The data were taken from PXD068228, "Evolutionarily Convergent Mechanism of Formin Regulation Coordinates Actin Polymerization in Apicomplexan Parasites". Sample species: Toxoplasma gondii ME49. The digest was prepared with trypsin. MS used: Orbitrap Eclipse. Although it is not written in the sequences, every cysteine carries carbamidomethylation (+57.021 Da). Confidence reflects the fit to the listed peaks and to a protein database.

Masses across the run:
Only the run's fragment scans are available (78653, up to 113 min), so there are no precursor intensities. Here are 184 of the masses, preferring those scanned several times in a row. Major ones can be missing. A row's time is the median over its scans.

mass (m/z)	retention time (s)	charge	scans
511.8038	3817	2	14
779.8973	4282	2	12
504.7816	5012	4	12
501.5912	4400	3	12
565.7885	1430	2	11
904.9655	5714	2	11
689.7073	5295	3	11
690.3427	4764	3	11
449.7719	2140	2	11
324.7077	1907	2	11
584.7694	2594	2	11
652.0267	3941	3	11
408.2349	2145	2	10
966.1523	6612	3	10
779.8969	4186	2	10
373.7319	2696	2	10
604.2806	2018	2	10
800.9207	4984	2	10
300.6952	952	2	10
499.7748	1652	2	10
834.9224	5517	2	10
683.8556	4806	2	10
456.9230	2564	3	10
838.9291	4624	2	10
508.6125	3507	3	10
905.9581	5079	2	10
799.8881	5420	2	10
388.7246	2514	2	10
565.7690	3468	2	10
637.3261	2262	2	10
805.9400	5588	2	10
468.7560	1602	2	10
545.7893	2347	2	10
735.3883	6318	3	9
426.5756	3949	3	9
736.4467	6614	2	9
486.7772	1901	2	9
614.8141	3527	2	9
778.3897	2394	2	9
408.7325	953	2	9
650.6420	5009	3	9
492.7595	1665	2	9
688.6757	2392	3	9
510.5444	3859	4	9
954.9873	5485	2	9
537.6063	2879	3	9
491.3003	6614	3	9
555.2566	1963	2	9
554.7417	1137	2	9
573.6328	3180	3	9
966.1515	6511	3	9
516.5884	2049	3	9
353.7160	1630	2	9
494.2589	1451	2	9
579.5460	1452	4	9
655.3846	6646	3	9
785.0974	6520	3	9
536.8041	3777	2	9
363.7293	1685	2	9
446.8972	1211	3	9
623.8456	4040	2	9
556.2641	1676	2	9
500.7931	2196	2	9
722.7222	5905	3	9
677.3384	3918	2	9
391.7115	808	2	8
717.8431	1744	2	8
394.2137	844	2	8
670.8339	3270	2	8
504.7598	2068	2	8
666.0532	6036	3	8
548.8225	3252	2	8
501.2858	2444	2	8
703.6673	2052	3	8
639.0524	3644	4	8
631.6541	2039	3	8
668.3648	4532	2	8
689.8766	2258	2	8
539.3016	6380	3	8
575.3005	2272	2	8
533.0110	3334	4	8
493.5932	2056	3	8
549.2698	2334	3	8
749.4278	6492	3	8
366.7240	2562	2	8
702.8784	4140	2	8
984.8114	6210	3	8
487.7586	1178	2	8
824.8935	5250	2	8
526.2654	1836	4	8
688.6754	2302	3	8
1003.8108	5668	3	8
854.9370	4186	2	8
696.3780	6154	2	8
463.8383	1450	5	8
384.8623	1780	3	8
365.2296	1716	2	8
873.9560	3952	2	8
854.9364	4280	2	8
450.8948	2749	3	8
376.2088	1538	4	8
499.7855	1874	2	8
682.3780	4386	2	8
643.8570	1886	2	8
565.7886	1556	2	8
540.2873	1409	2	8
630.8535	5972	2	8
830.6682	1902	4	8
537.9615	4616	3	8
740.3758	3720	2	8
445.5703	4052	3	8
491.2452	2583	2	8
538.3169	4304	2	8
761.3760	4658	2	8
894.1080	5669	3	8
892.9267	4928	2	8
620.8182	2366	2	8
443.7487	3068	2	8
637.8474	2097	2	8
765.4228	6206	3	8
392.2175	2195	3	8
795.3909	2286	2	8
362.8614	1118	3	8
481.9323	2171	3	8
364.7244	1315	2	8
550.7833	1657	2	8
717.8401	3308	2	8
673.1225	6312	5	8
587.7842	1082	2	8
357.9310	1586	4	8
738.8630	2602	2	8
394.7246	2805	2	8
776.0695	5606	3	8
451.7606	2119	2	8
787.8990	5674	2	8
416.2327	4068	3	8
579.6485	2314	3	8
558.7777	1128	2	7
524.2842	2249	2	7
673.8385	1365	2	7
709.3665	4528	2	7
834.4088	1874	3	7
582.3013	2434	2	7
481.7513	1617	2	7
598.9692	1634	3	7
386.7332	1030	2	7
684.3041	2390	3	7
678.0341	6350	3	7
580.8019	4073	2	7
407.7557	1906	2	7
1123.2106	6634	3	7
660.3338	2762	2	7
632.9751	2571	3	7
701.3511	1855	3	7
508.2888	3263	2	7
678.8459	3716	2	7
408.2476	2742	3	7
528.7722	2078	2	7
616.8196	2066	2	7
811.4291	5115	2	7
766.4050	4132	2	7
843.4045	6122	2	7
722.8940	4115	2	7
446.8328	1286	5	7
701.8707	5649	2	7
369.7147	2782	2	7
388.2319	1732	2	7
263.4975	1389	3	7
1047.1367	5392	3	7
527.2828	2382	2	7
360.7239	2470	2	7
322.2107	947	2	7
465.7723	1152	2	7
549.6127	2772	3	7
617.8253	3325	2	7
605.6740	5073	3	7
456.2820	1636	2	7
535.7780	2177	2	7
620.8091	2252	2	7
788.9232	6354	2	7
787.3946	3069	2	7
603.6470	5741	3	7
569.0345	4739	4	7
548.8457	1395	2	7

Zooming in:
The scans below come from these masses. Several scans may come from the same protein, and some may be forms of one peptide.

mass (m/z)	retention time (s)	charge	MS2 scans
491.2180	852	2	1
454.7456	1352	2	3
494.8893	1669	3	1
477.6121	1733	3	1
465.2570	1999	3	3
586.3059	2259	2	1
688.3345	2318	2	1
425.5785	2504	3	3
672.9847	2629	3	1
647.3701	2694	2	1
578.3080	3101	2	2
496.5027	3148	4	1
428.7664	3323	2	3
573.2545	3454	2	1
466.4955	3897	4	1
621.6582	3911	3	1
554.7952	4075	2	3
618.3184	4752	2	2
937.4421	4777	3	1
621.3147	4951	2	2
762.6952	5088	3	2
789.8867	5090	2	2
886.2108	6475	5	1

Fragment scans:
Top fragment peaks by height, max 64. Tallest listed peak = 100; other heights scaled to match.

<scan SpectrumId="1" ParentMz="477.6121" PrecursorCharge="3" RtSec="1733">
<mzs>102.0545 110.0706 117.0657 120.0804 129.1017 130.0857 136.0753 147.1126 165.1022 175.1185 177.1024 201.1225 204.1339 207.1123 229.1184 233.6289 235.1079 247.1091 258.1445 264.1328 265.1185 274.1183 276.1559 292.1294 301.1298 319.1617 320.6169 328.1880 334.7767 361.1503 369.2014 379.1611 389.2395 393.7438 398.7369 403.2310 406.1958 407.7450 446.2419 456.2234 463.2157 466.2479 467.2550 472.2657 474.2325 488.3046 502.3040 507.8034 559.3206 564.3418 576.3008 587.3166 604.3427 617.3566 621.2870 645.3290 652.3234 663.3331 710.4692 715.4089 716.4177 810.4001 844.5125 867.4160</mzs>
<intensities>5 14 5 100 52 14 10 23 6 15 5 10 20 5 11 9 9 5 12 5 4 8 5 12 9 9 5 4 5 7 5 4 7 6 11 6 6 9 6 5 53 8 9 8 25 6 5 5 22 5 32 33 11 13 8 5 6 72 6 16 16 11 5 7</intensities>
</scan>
Shortlist:
1) RESTIKVEVLEK, probability 0.99
From: glutamine--tRNA ligase (TGME49_217460, A0A125YXL3)
Identified fragments: 102.05 imm E, 129.10 y1-H2O, 130.09 y1-NH3, 147.11 y1, 258.14 y2-H2O, 276.16 y2, 328.19 int(VEV), 389.24 y3, 398.74 b7-H2O++, 407.75 b7++, 456.22 b4-H2O, 472.27 b8++, 474.23 b4, 488.30 y4, 559.32 a5, 564.34 y10-H2O++, 587.32 b5, 617.36 y5, 715.41 b6, 716.42 y6, 844.51 y7

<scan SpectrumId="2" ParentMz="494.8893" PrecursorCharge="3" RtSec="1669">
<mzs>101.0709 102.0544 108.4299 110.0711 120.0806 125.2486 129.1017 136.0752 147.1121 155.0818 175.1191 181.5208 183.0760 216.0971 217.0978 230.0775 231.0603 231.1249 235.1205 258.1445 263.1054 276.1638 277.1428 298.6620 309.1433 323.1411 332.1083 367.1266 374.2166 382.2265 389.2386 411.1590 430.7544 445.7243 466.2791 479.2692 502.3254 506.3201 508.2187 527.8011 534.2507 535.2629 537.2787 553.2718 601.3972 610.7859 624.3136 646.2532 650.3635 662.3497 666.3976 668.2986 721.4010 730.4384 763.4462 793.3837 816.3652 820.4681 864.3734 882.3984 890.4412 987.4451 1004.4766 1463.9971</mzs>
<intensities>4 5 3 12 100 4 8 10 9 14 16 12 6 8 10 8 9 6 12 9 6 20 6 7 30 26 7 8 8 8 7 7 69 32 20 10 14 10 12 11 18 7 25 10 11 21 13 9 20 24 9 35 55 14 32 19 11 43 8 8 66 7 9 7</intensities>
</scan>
Shortlist:
1) FDDTNPMKEETR, probability 0.99
From: glutamine--tRNA ligase (TGME49_217460, A0A125YXL3)
Identified fragments: 102.05 imm E, 120.08 imm F, 175.12 y1, 263.11 b2, 276.16 y2, 332.11 int(DDT), 445.72 y7++, 534.25 y4, 553.27 y9++, 610.79 y10++, 646.25 b11-NH3++, 662.35 y5, 668.30 y11++, 793.38 y6, 890.44 y7, 987.45 y8-NH3, 1004.48 y8

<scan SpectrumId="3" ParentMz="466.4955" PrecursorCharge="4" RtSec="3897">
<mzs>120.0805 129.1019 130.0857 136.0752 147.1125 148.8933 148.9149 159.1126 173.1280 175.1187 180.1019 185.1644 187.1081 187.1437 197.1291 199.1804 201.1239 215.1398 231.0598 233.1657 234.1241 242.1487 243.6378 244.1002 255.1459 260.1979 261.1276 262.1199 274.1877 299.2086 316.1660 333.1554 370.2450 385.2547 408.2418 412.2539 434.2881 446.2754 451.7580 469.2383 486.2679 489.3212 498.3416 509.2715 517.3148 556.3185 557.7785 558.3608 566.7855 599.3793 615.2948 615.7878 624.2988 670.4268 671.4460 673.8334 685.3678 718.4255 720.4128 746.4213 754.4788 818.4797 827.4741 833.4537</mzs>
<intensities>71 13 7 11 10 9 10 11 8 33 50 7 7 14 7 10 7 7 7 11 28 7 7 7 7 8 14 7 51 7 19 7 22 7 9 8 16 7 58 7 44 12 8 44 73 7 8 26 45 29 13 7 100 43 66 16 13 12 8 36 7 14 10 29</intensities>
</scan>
Shortlist:
1) KGLAFVDDDSLEEIRR, probability 0.99
From: glutamine--tRNA ligase (TGME49_217460, A0A125YXL3)
Identified fragments: 120.08 imm F, 173.13 int(SL-CO), 175.12 y1, 201.12 int(SL), 231.06 int(DD), 242.15 int(GLA), 299.21 b3, 370.25 b4, 408.24 y6++, 451.76 y7++, 489.32 a5, 509.27 y8++, 517.31 b5, 556.32 y4-NH3, 557.78 y9-H2O++, 566.79 y9++, 615.29 y10-H2O++, 615.79 y10-NH3++, 624.30 y10++, 673.83 y11++, 685.37 y5-NH3

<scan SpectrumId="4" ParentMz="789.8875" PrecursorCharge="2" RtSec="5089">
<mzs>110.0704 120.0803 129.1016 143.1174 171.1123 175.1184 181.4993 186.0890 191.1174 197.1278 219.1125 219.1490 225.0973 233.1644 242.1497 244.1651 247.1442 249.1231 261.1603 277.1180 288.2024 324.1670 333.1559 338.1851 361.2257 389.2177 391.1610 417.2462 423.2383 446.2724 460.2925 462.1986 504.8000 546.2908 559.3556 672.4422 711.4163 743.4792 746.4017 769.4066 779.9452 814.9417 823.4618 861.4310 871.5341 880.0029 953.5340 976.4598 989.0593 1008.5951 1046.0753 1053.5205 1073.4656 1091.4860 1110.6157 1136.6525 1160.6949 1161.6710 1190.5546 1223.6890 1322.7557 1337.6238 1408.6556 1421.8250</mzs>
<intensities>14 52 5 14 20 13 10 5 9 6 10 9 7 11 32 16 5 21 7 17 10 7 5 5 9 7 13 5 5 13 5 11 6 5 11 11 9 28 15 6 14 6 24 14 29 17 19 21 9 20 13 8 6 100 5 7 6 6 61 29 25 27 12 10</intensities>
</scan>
Shortlist:
1) GLAFVDDDSLEEIR, probability 0.99
From: glutamine--tRNA ligase (TGME49_217460, A0A125YXL3)
Identified fragments: 120.08 imm F, 143.12 a2, 171.11 b2, 175.12 y1, 191.12 int(AF-CO), 219.11 int(AF), 219.15 int(FV-CO), 242.15 b3, 247.14 int(FV), 288.20 y2, 361.23 a4, 389.22 b4, 417.25 y3, 546.29 y4, 746.40 y6, 861.43 y7, 976.46 y8, 1073.47 y9-H2O, 1091.49 y9, 1190.55 y10, 1337.62 y11, 1408.66 y12

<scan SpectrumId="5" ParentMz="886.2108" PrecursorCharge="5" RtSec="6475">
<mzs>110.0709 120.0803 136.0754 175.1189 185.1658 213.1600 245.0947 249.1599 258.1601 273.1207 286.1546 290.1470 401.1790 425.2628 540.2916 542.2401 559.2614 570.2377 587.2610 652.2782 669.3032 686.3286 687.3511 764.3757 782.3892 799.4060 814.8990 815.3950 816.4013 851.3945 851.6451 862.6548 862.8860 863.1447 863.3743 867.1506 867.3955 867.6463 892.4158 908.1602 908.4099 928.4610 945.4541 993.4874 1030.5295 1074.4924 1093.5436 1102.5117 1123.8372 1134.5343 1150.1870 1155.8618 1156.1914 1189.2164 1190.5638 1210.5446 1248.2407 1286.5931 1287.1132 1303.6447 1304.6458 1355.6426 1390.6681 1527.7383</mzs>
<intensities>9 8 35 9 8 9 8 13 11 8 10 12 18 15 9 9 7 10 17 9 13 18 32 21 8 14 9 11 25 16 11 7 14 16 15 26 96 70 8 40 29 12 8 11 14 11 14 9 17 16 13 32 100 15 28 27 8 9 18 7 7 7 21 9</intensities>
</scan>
Shortlist:
1) TGNQWVIYPM[+15.9949]YDYAHGQSDSIENITHSICTLEFDLHR, probability 0.99
From: glutamine--tRNA ligase (TGME49_217460, A0A125YXL3)
Identified fragments: 110.07 imm H, 120.08 imm F, 136.08 imm Y, 175.12 y1, 273.12 b3, 401.18 b4, 425.26 y3, 540.29 y4, 559.26 a5, 570.24 b5-NH3, 587.26 b5, 669.30 b6-NH3, 686.33 b6, 687.35 y5, 764.38 y12++, 782.39 b7-NH3, 799.41 b7, 814.90 y13++, 815.40 y13++ M+1, 816.40 y6, 928.46 y15++, 945.45 b8-NH3, 1030.53 y8, 1074.49 y27+++, 1155.86 y29+++, 1156.19 y29+++ M+1, 1190.56 y9, 1286.59 y22++, 1303.64 y10, 1304.65 y10 M+1, 1390.67 y11, 1527.74 y12

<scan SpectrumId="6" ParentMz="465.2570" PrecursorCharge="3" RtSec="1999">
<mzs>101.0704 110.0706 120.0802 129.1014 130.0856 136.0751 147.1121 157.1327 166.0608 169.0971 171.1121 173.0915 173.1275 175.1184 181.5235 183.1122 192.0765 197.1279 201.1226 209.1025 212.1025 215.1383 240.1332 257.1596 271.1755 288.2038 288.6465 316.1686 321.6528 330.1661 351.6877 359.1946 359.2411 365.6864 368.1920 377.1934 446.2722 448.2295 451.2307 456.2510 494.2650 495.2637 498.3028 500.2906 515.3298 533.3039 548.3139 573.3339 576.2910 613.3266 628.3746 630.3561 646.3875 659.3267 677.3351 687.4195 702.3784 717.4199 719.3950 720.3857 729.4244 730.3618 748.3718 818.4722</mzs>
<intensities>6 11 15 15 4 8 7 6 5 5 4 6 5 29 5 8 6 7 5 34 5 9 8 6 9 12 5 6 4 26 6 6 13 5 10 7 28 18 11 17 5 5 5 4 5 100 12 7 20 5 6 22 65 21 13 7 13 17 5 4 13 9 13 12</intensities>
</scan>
Shortlist:
1) AHPAAQTALSSALR, probability 0.99
From: glutamine--tRNA ligase (TGME49_217460, A0A125YXL3)
Identified fragments: 101.07 imm Q, 110.07 imm H, 169.10 int(PA), 173.09 int(TA), 173.13 int(LS-CO), 175.12 y1, 183.11 int(LS-H2O), 201.12 int(LS), 209.10 b2, 240.13 int(PAA), 271.18 y2-NH3, 288.20 y2, 288.65 b6++, 330.17 b7-H2O++, 359.19 int(ALSS), 359.24 y3, 365.69 b8-H2O++, 368.19 int(PAAQ), 377.19 b4, 446.27 y4, 448.23 b5, 533.30 y5, 576.29 b6, 628.37 y6-H2O, 646.39 y6, 659.33 b7-H2O, 677.34 b7, 717.42 y7, 730.36 b8-H2O, 748.37 b8, 818.47 y8

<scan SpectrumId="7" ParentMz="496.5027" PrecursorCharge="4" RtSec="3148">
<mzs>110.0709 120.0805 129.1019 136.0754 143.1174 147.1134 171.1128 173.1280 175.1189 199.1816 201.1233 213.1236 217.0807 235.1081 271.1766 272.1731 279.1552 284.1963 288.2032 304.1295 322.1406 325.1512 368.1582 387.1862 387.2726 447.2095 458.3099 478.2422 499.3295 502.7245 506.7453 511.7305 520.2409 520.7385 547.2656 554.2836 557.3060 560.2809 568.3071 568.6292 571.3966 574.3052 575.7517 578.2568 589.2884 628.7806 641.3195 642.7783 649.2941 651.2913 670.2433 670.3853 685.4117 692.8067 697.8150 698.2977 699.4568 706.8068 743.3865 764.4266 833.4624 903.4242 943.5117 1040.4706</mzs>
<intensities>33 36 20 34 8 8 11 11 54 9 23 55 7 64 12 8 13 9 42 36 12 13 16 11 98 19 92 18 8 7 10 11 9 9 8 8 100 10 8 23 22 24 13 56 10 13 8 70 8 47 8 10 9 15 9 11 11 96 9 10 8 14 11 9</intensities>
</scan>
Shortlist:
1) DFQRPVCHDEQLAVLR, probability 0.99
From: Uncharacterized protein (TGME49_319510, A0A125YM63)
Identified fragments: 110.07 imm H, 120.08 imm F, 143.12 int(AV-CO), 171.11 int(AV), 175.12 y1, 235.11 a2, 271.18 y2-NH3, 284.20 int(LAV), 288.20 y2, 387.27 y3, 458.31 y4, 511.73 b8-H2O++, 520.74 b8++, 547.27 b4, 571.40 y5, 574.31 y14+++, 578.26 b9++, 642.78 b10++, 698.30 b11-NH3++, 699.46 y6, 706.81 b11++, 743.39 b6, 903.42 b7, 943.51 y8, 1040.47 b8

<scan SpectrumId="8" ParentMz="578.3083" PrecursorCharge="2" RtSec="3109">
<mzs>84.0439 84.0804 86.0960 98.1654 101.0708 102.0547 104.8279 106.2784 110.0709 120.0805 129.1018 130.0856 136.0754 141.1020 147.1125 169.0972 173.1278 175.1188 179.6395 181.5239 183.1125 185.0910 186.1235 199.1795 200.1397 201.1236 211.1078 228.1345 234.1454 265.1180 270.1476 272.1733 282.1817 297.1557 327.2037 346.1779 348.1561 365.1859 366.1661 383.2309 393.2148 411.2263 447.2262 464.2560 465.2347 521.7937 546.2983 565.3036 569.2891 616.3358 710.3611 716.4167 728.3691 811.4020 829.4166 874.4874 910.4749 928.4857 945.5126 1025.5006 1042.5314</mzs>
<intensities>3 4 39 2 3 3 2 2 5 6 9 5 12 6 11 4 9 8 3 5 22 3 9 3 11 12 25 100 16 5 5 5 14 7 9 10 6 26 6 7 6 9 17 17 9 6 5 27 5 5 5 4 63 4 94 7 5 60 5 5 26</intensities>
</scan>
Shortlist:
1) LNVTYTVMSK, probability 0.99
From: glutamine--tRNA ligase (TGME49_217460, A0A125YXL3)
Identified fragments: 84.08 imm K-NH3, 86.10 imm L/I, 129.10 y1-H2O, 130.09 y1-NH3, 136.08 imm Y, 147.11 y1, 173.13 int(VT-CO), 183.11 int(VT-H2O), 200.14 a2, 201.12 int(VT), 211.11 b2-NH3, 228.13 b2, 234.15 y2, 265.12 int(TY), 327.20 b3, 348.16 y3-NH3, 365.19 y3, 366.17 int(TYT), 411.23 b4-NH3, 447.23 y4-NH3, 464.26 y4, 465.23 int(VTYT), 565.30 y5, 710.36 y6-H2O, 728.37 y6, 811.40 y7-H2O, 829.42 y7, 910.47 y8-H2O, 928.49 y8, 1025.50 y9-NH3, 1042.53 y9

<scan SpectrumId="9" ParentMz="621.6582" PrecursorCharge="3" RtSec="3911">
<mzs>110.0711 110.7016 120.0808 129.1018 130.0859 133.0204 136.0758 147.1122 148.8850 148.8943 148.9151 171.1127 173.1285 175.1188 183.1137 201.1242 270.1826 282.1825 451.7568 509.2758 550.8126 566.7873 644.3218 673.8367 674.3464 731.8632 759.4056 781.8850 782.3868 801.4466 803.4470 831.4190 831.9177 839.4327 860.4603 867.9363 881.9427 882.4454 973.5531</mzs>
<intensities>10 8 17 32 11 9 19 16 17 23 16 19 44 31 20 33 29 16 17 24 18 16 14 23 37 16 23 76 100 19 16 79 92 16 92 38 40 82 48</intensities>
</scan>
Same neutral mass as scan 3, in a different charge state and at about the same time. Recurring here: that scan's y1, y7++, y8++, y9++ and y11++.
Shortlist:
1) KGLAFVDDDSLEEIRR, probability 0.90
From: glutamine--tRNA ligase (TGME49_217460, A0A125YXL3)
Identified fragments: 120.08 imm F, 175.12 y1, 282.18 b3-NH3, 451.76 y7++, 509.28 y8++, 566.79 y9++, 673.84 y11++, 839.43 y14++, 867.94 y15++

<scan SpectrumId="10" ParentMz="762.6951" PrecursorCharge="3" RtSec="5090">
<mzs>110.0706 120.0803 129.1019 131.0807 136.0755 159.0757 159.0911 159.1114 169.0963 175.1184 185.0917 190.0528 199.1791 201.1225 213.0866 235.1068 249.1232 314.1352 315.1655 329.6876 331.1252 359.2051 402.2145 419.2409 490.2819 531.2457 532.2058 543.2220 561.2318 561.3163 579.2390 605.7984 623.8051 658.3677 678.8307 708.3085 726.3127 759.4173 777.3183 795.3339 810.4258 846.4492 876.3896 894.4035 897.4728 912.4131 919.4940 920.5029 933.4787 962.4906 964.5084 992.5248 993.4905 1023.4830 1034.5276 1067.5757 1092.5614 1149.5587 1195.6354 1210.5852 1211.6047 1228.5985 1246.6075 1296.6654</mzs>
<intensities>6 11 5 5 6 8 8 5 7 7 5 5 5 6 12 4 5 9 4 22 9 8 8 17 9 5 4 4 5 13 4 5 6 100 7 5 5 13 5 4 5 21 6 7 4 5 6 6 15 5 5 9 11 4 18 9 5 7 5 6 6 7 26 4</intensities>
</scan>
Shortlist:
1) SAGDFTFSVQPDTSSTPAAPFR, probability 0.99
From: glutamine--tRNA ligase (TGME49_217460, A0A125YXL3)
Identified fragments: 120.08 imm F, 131.08 a2, 159.08 b2, 169.10 int(PA), 175.12 y1, 185.09 int(PD-CO), 213.09 int(PD), 235.11 int(FS), 249.12 int(FT), 314.14 int(PDT), 315.17 int(SVQ), 329.69 y6++, 331.13 b4, 402.21 y3-NH3, 419.24 y3, 490.28 y4, 561.23 b6-H2O, 561.32 y5, 579.24 b6, 623.81 y12++, 658.37 y6, 678.83 y13-H2O++, 708.31 b7-H2O, 726.31 b7, 759.42 y7, 795.33 b8-H2O, 846.45 y8, 894.40 b9-H2O, 912.41 b9, 933.48 y9, 1034.53 y10, 1149.56 y11, 1228.60 y12-H2O, 1246.61 y12

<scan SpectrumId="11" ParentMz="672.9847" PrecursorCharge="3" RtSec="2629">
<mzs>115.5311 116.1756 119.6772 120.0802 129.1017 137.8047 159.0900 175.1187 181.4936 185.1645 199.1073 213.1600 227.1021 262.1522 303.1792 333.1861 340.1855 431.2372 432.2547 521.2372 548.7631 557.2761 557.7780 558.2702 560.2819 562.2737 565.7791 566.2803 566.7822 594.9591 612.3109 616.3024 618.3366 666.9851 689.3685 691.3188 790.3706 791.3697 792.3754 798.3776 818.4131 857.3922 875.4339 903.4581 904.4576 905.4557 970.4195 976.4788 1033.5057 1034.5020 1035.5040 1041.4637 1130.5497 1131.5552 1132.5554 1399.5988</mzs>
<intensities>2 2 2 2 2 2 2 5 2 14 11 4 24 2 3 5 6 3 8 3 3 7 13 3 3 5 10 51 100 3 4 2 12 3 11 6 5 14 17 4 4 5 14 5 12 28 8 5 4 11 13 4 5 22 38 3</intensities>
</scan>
Shortlist:
1) GDSRPVGEGDATGEAWVASR, probability 0.99
From: Uncharacterized protein (TGME49_319510, A0A125YM63)
Identified fragments: 159.09 imm W, 175.12 y1, 262.15 y2, 333.19 y3, 432.25 y4, 521.24 b11++, 612.31 b6, 618.34 y5, 666.99 p-H2O+++, 689.37 y6, 792.38 y16-H2O++, 798.38 b8, 818.41 y7, 875.43 y8, 970.42 b10, 976.48 y9, 1041.46 b11, 1399.60 b15

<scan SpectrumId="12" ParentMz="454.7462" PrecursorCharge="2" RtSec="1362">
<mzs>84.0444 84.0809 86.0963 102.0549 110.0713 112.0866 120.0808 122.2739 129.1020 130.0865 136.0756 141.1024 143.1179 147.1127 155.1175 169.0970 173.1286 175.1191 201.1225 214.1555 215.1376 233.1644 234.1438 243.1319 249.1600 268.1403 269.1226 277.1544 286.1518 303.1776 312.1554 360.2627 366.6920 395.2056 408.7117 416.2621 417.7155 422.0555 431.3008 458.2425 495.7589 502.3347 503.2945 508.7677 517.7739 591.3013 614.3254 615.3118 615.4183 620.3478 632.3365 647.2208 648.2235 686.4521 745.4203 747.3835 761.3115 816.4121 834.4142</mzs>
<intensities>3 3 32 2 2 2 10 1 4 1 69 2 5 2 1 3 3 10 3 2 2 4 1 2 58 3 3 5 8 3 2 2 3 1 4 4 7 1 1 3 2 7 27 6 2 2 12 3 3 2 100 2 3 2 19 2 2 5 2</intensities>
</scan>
Shortlist:
1) YIESIQR, probability 0.99
From: glutamine--tRNA ligase (TGME49_217460, A0A125YXL3)
Identified fragments: 84.04 imm E-H2O, 86.10 imm L/I, 102.05 imm E, 112.09 imm R-NH3, 136.08 imm Y, 173.13 int(SI-CO), 175.12 y1, 201.12 int(SI), 215.14 int(IE-CO), 243.13 int(IE), 249.16 a2, 277.15 b2, 286.15 y2-NH3, 303.18 y2, 416.26 y3, 503.29 y4, 614.33 y5-H2O, 615.31 y5-NH3, 632.34 y5, 745.42 y6

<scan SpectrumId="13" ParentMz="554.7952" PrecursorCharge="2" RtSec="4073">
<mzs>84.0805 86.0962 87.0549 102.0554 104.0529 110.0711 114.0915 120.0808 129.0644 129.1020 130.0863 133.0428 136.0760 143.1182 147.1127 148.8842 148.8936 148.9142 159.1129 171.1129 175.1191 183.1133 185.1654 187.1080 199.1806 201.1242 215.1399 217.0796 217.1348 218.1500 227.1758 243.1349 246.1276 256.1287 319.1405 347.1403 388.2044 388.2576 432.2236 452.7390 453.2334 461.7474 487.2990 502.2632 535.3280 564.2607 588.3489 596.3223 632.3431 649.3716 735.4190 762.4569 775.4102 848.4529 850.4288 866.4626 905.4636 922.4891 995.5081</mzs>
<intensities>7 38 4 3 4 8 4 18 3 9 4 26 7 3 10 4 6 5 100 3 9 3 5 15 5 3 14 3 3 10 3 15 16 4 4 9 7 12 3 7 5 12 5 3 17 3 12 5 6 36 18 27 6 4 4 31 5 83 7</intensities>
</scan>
Shortlist:
1) SVCLNFGLAK, probability 0.99
From: glutamine--tRNA ligase (TGME49_217460, A0A125YXL3)
Identified fragments: 84.08 imm K-NH3, 86.10 imm L/I, 87.05 imm N, 120.08 imm F, 129.10 y1-H2O, 130.09 y1-NH3, 133.04 imm C(cam), 143.12 int(GL-CO), 147.11 y1, 159.11 a2, 171.11 int(GL), 187.11 b2, 201.12 y2-NH3, 218.15 y2, 319.14 int(NFG), 347.14 b3, 388.26 y4, 432.22 int(LNFG), 453.23 y8-NH3++, 461.75 y8++, 535.33 y5, 632.34 y6-NH3, 649.37 y6, 762.46 y7, 905.46 y8-NH3, 922.49 y8

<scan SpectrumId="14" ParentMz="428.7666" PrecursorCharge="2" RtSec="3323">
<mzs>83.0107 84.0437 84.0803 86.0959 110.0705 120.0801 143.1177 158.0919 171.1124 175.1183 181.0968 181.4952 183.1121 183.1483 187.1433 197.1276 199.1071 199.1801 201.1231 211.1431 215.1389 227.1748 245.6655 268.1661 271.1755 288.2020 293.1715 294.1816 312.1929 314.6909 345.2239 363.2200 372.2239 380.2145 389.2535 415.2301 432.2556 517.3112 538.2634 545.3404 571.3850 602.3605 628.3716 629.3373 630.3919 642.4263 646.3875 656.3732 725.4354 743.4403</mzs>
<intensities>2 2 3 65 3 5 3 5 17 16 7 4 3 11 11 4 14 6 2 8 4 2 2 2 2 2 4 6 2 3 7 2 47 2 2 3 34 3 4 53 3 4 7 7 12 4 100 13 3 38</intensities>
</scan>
Shortlist:
1) LPTLSGLR, probability 0.99
From: glutamine--tRNA ligase (TGME49_217460, A0A125YXL3)
Identified fragments: 86.10 imm L/I, 143.12 int(GL-CO), 158.09 y1-NH3, 171.11 int(GL), 175.12 y1, 181.10 int(PT-H2O), 183.11 int(LS-H2O), 183.15 a2, 187.14 int(TL-CO), 197.13 int(TL-H2O), 199.11 int(PT), 201.12 int(LS), 211.14 b2, 215.14 int(TL), 271.18 y2-NH3, 288.20 y2, 294.18 b3-H2O, 312.19 b3, 314.69 y6-H2O++, 345.22 y3, 363.22 y7-H2O++, 372.22 y7++, 415.23 y4-NH3, 432.26 y4, 545.34 y5, 628.37 y6-H2O, 646.39 y6, 725.44 y7-H2O, 743.44 y7

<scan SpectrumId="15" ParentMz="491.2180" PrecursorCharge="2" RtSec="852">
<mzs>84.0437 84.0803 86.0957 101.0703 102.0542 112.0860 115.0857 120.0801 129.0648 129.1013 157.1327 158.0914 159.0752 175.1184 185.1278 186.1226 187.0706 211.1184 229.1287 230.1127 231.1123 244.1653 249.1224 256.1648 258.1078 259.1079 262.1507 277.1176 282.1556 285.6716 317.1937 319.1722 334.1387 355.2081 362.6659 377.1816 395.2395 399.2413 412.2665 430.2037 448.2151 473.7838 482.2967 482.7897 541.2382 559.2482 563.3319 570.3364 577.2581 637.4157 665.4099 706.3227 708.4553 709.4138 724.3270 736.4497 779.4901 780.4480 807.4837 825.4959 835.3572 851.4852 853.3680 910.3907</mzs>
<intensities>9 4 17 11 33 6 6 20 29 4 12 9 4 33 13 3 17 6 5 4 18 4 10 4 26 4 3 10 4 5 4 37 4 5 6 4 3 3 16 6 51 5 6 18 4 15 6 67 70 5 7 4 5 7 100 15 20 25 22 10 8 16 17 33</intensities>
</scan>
Shortlist:
1) AGEFEEGSR, probability 0.99
From: glutamine--tRNA ligase (TGME49_217460, A0A125YXL3)
Identified fragments: 84.04 imm E-H2O, 101.07 a2, 102.05 imm E, 112.09 imm R-NH3, 120.08 imm F, 129.06 b2, 158.09 y1-NH3, 159.08 int(GE-CO), 175.12 y1, 187.07 int(GE), 230.11 a3, 249.12 int(EF-CO), 258.11 b3, 259.11 int(EF-H2O), 262.15 y2, 277.12 int(EF), 319.17 y3, 334.14 int(GEF), 362.67 y6++, 430.20 y4-H2O, 448.22 y4, 559.25 y5-H2O, 577.26 y5, 724.33 y6, 835.36 y7-H2O, 853.37 y7, 910.39 y8
Likely co-fragmented peptide: LAARPGVAAR, 2+, precursor 491.30. Ions: 185.13 b2, 256.16 b3, 317.19 y3, 412.27 b4, 570.34 y6, 665.41 b7, 736.45 b8, 807.48 b9

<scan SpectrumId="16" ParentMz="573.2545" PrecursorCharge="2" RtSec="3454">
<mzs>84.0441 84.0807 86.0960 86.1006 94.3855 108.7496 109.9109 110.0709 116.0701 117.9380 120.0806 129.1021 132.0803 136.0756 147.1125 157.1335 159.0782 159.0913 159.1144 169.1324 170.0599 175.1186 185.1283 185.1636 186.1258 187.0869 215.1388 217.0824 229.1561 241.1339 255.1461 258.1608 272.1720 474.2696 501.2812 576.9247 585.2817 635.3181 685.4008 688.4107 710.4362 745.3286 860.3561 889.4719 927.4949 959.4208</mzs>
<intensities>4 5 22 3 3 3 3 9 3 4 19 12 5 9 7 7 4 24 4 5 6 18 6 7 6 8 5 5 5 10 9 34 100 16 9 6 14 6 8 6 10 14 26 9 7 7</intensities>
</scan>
Shortlist:
1) WVDGWDDPR, probability 0.99
From: glutamine--tRNA ligase (TGME49_217460, A0A125YXL3)
Identified fragments: 159.09 imm W, 175.12 y1, 255.15 y2-NH3, 258.16 a2, 272.17 y2, 745.33 y6, 860.36 y7, 959.42 y8

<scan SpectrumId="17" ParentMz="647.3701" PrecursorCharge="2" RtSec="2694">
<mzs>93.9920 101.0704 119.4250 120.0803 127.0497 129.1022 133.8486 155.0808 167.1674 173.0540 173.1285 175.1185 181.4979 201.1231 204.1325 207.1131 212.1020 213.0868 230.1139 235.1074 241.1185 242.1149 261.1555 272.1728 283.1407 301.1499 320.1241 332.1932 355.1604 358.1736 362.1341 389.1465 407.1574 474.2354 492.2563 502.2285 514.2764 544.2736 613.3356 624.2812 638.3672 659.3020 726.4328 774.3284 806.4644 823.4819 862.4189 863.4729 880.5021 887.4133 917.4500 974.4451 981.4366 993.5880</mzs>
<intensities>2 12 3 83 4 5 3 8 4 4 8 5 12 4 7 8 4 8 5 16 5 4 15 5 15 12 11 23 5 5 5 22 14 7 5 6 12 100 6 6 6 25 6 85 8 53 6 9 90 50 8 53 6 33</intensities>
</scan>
Shortlist:
1) ATQLGPLVRPQN, probability 0.98
From: Uncharacterized protein (TGME49_319510, A0A125YM63)
Identified fragments: 101.07 imm Q, 155.08 b2-H2O, 283.14 b3-H2O, 301.15 b3, 358.17 y3, 514.28 y4, 638.37 p-H2O++, 726.43 y6, 806.46 y7-NH3, 823.48 y7, 863.47 y8-NH3, 880.50 y8, 993.59 y9
Likely co-fragmented peptide: GDFSIDDPDAGGK, 2+, precursor 647.28. Ions: 261.16 y3, 320.12 b3, 332.19 y4, 407.16 b4, 544.27 y6, 659.30 y7, 774.33 y8, 887.41 y9, 974.45 y10

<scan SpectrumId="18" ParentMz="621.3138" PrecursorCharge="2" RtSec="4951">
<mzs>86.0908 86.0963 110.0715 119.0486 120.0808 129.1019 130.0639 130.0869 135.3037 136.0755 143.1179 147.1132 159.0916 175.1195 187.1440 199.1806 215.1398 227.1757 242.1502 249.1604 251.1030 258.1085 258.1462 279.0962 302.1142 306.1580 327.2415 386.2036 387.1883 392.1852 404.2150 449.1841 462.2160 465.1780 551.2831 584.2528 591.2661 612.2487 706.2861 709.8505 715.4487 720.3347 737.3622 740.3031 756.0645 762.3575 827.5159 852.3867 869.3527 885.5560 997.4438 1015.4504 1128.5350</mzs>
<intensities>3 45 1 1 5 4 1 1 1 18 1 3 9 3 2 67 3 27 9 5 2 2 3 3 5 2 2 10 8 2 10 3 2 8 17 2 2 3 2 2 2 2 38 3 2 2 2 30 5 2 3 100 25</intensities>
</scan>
Shortlist:
1) ILYDWFQEK, probability 0.99
From: glutamine--tRNA ligase (TGME49_217460, A0A125YXL3)
Identified fragments: 86.10 imm L/I, 120.08 imm F, 129.10 y1-H2O, 130.09 y1-NH3, 136.08 imm Y, 147.11 y1, 159.09 imm W, 199.18 a2, 227.18 b2, 251.10 int(YD-CO), 258.11 int(QE), 258.15 y2-H2O, 279.10 int(YD), 302.11 int(DW), 386.20 y3-H2O, 387.19 y3-NH3, 392.19 int(LYD), 404.22 y3, 449.18 int(DWF), 462.22 int(WFQ), 465.18 int(YDW), 551.28 y4, 612.25 int(YDWF), 720.33 y5-NH3, 737.36 y5, 852.39 y6, 997.44 y7-H2O, 1015.45 y7, 1128.54 y8

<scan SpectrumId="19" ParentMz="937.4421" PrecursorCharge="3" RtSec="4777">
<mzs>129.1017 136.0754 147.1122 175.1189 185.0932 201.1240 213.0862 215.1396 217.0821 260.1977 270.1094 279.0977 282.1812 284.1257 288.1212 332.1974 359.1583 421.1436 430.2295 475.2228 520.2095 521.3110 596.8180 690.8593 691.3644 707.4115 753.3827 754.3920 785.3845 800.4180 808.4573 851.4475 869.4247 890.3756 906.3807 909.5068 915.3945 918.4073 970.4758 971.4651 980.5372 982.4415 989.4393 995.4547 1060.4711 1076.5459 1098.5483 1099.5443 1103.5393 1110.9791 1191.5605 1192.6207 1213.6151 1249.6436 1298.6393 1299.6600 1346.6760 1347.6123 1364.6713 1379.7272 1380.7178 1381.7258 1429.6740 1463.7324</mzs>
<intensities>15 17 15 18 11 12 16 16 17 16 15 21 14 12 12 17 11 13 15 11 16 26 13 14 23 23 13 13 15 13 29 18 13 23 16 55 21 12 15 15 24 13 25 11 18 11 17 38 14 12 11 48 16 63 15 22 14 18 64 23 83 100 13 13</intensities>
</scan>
Shortlist:
1) SGEM[+15.9949]VGQGAGVASEAVDGPDATTSVNFLK, probability 0.99
From: glutamine--tRNA ligase (TGME49_217460, A0A125YXL3)
Identified fragments: 129.10 y1-H2O, 147.11 y1, 260.20 y2, 270.11 int(DGP), 284.13 int(PDA), 288.12 int(ASE), 359.16 int(ASEA), 421.14 b4, 520.21 b5, 521.31 y4, 596.82 y11++, 707.41 y6, 808.46 y7, 890.38 b10, 909.51 y8, 980.54 y9, 989.44 b11, 1060.47 b12, 1192.62 y11, 1249.64 y12, 1346.68 y13-H2O, 1364.67 y13, 1463.73 y14

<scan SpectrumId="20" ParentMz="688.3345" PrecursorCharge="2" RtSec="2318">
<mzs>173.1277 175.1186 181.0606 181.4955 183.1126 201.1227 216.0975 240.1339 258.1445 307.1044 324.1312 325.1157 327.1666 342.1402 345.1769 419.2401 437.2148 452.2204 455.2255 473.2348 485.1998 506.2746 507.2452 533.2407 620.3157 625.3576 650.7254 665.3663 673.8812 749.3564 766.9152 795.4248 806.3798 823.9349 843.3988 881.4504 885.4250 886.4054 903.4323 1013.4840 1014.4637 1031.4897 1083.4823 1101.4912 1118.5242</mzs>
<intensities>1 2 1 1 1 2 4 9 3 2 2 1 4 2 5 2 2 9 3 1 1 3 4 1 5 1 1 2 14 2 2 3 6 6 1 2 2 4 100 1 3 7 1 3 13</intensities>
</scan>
Shortlist:
1) GSISQPGENSPFR, probability 0.99
From: glutamine--tRNA ligase (TGME49_217460, A0A125YXL3)
Identified fragments: 173.13 int(SI-CO), 175.12 y1, 183.11 int(SI-H2O), 201.12 int(SI), 216.10 int(SQ), 240.13 b3-H2O, 258.14 b3, 327.17 b4-H2O, 345.18 b4, 419.24 y3, 452.22 y8++, 455.23 b5-H2O, 473.23 b5, 485.20 int(PGENS), 506.27 y4, 507.25 y9-H2O++, 620.32 y5, 749.36 y6, 806.38 y7, 885.43 y8-H2O, 886.41 y8-NH3, 903.43 y8, 1013.48 y9-H2O, 1014.46 y9-NH3, 1031.49 y9, 1101.49 y10-NH3, 1118.52 y10

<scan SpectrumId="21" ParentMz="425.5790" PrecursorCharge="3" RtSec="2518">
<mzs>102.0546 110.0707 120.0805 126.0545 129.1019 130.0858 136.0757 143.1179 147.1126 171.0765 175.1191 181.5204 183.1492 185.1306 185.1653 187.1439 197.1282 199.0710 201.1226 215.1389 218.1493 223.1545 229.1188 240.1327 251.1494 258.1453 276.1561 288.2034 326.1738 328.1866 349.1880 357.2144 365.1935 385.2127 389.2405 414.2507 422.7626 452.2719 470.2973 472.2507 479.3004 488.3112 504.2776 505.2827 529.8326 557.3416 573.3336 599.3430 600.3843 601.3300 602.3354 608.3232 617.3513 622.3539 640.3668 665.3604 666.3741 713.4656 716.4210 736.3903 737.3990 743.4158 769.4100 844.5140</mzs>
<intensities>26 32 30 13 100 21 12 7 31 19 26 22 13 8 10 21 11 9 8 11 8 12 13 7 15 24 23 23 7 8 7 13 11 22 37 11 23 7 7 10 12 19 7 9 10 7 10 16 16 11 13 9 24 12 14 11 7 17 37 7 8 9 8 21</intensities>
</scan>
Relative to scan 1, this peptide measures about 156.10 Da lighter. Recurring here: scan 1's y1, y2, y3, y4, y5, y6 and y7.
Shortlist:
1) ESTIKVEVLEK, probability 0.99
From: glutamine--tRNA ligase (TGME49_217460, A0A125YXL3)
Identified fragments: 102.05 a1, 129.10 y1-H2O, 130.09 y1-NH3, 147.11 y1, 199.07 b2-H2O, 258.15 y2-H2O, 276.16 y2, 328.19 int(VEV), 357.21 int(KVE), 385.21 b7-H2O++, 389.24 y3, 414.25 y7-NH3++, 422.76 y7++, 470.30 y4-H2O, 479.30 y8++, 488.31 y4, 529.83 y9++, 599.34 y5-H2O, 617.35 y5, 640.37 b6-H2O, 716.42 y6, 769.41 b7-H2O, 844.51 y7

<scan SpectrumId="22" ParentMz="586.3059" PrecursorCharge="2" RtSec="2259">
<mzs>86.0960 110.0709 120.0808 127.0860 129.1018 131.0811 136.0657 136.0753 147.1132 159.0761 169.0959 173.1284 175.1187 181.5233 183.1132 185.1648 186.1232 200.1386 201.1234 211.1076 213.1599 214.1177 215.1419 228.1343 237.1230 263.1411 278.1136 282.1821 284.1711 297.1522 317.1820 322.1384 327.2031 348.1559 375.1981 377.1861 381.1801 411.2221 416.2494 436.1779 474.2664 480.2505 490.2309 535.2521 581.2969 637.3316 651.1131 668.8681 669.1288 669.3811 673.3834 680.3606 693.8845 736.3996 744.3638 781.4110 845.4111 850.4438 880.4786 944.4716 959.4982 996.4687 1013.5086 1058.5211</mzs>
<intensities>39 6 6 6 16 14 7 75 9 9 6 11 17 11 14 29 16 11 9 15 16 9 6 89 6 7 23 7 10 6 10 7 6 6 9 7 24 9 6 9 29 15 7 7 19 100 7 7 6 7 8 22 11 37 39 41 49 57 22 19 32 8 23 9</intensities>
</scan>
Relative to scan 8, this peptide measures about 16.00 Da heavier. The peaks in common include scan 8's b2, b3 and y1. Shifted by that mass: scan 8's y3 to 381.18, y4 to 480.25, y5 to 581.30, y6 to 744.36, y7 to 845.41.
Shortlist:
1) LNVTYTVM[+15.9949]SK, probability 0.99
From: glutamine--tRNA ligase (TGME49_217460, A0A125YXL3)
Identified fragments: 86.10 imm L/I, 129.10 y1-H2O, 136.08 imm Y, 147.11 y1, 200.14 a2, 211.11 b2-NH3, 228.13 b2, 317.18 y3-CH4SO, 327.20 b3, 381.18 y3, 411.22 b4-NH3, 416.25 y4-CH4SO, 480.25 y4, 581.30 y5, 680.36 y6-CH4SO, 744.36 y6, 781.41 y7-CH4SO, 845.41 y7, 880.48 y8-CH4SO, 944.47 y8, 1058.52 y9

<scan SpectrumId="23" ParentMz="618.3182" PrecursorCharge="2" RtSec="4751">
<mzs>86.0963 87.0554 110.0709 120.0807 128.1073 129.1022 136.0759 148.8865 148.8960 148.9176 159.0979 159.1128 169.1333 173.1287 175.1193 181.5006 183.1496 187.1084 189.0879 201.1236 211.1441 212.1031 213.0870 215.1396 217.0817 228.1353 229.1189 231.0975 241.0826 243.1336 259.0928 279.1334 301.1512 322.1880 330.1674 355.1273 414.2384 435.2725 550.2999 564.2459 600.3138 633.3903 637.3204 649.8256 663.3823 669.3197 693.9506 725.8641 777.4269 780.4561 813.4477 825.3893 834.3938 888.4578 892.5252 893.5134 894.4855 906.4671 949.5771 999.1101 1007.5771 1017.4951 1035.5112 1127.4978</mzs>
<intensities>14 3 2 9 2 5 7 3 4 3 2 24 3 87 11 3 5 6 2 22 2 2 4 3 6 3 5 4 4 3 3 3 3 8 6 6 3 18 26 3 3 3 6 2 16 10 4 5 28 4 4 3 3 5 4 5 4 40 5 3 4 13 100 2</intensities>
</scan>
Shortlist:
1) SIEENLDLFR, probability 0.99
From: glutamine--tRNA ligase (TGME49_217460, A0A125YXL3)
Identified fragments: 86.10 imm L/I, 87.06 imm N, 120.08 imm F, 173.13 a2, 175.12 y1, 201.12 b2, 215.14 int(IE-CO), 228.14 int(NL), 229.12 int(LD), 231.10 int(EE-CO), 241.08 int(EE-H2O), 243.13 int(IE), 259.09 int(EE), 322.19 y2, 330.17 b3, 435.27 y3, 550.30 y4, 663.38 y5, 777.43 y6, 888.46 y7-H2O, 906.47 y7, 1017.50 y8-H2O, 1035.51 y8

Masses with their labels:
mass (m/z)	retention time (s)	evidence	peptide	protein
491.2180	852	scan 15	AGEFEEGSR	glutamine--tRNA ligase (A0A125YXL3)
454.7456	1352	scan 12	YIESIQR	glutamine--tRNA ligase (A0A125YXL3)
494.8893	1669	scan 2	FDDTNPMKEETR	glutamine--tRNA ligase (A0A125YXL3)
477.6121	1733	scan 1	RESTIKVEVLEK	glutamine--tRNA ligase (A0A125YXL3)
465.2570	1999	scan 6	AHPAAQTALSSALR	glutamine--tRNA ligase (A0A125YXL3)
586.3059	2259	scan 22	LNVTYTVM[+15.9949]SK	glutamine--tRNA ligase (A0A125YXL3)
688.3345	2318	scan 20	GSISQPGENSPFR	glutamine--tRNA ligase (A0A125YXL3)
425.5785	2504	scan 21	ESTIKVEVLEK	glutamine--tRNA ligase (A0A125YXL3)
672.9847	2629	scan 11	GDSRPVGEGDATGEAWVASR	Uncharacterized protein (A0A125YM63)
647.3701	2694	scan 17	ATQLGPLVRPQN	Uncharacterized protein (A0A125YM63)
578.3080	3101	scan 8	LNVTYTVMSK	glutamine--tRNA ligase (A0A125YXL3)
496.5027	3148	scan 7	DFQRPVCHDEQLAVLR	Uncharacterized protein (A0A125YM63)
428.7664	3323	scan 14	LPTLSGLR	glutamine--tRNA ligase (A0A125YXL3)
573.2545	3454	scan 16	WVDGWDDPR	glutamine--tRNA ligase (A0A125YXL3)
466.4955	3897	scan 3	KGLAFVDDDSLEEIRR	glutamine--tRNA ligase (A0A125YXL3)
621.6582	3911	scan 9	KGLAFVDDDSLEEIRR	glutamine--tRNA ligase (A0A125YXL3)
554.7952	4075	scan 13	SVCLNFGLAK	glutamine--tRNA ligase (A0A125YXL3)
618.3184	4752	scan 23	SIEENLDLFR	glutamine--tRNA ligase (A0A125YXL3)
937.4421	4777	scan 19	SGEM[+15.9949]VGQGAGVASEAVDGPDATTSVNFLK	glutamine--tRNA ligase (A0A125YXL3)
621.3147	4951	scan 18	ILYDWFQEK	glutamine--tRNA ligase (A0A125YXL3)
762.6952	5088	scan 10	SAGDFTFSVQPDTSSTPAAPFR	glutamine--tRNA ligase (A0A125YXL3)
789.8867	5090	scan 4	GLAFVDDDSLEEIR	glutamine--tRNA ligase (A0A125YXL3)
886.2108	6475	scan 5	TGNQWVIYPM[+15.9949]YDYAHGQSDSIENITHSICTLEFDLHR	glutamine--tRNA ligase (A0A125YXL3)

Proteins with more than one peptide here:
- Scans 1, 2, 3, 4, 5, 6, 8, 9, 10, 12, 13, 14, 15, 16, 18, 19, 20, 21, 22 and 23: 18 peptides of glutamine--tRNA ligase (TGME49_217460, A0A125YXL3). These scans cover residues 37-58, 177-190, 231-259, 293-302, 312-330, 363-378, 381-393, 396-405, 409-417, 448-493, 507-516, 527-543 and 564-575 of its 860 residues.
- Scans 7, 11 and 17: 3 peptides of Uncharacterized protein (TGME49_319510, A0A125YM63). These scans cover residues 129-148, 224-239 and 273-284 of its 284 residues.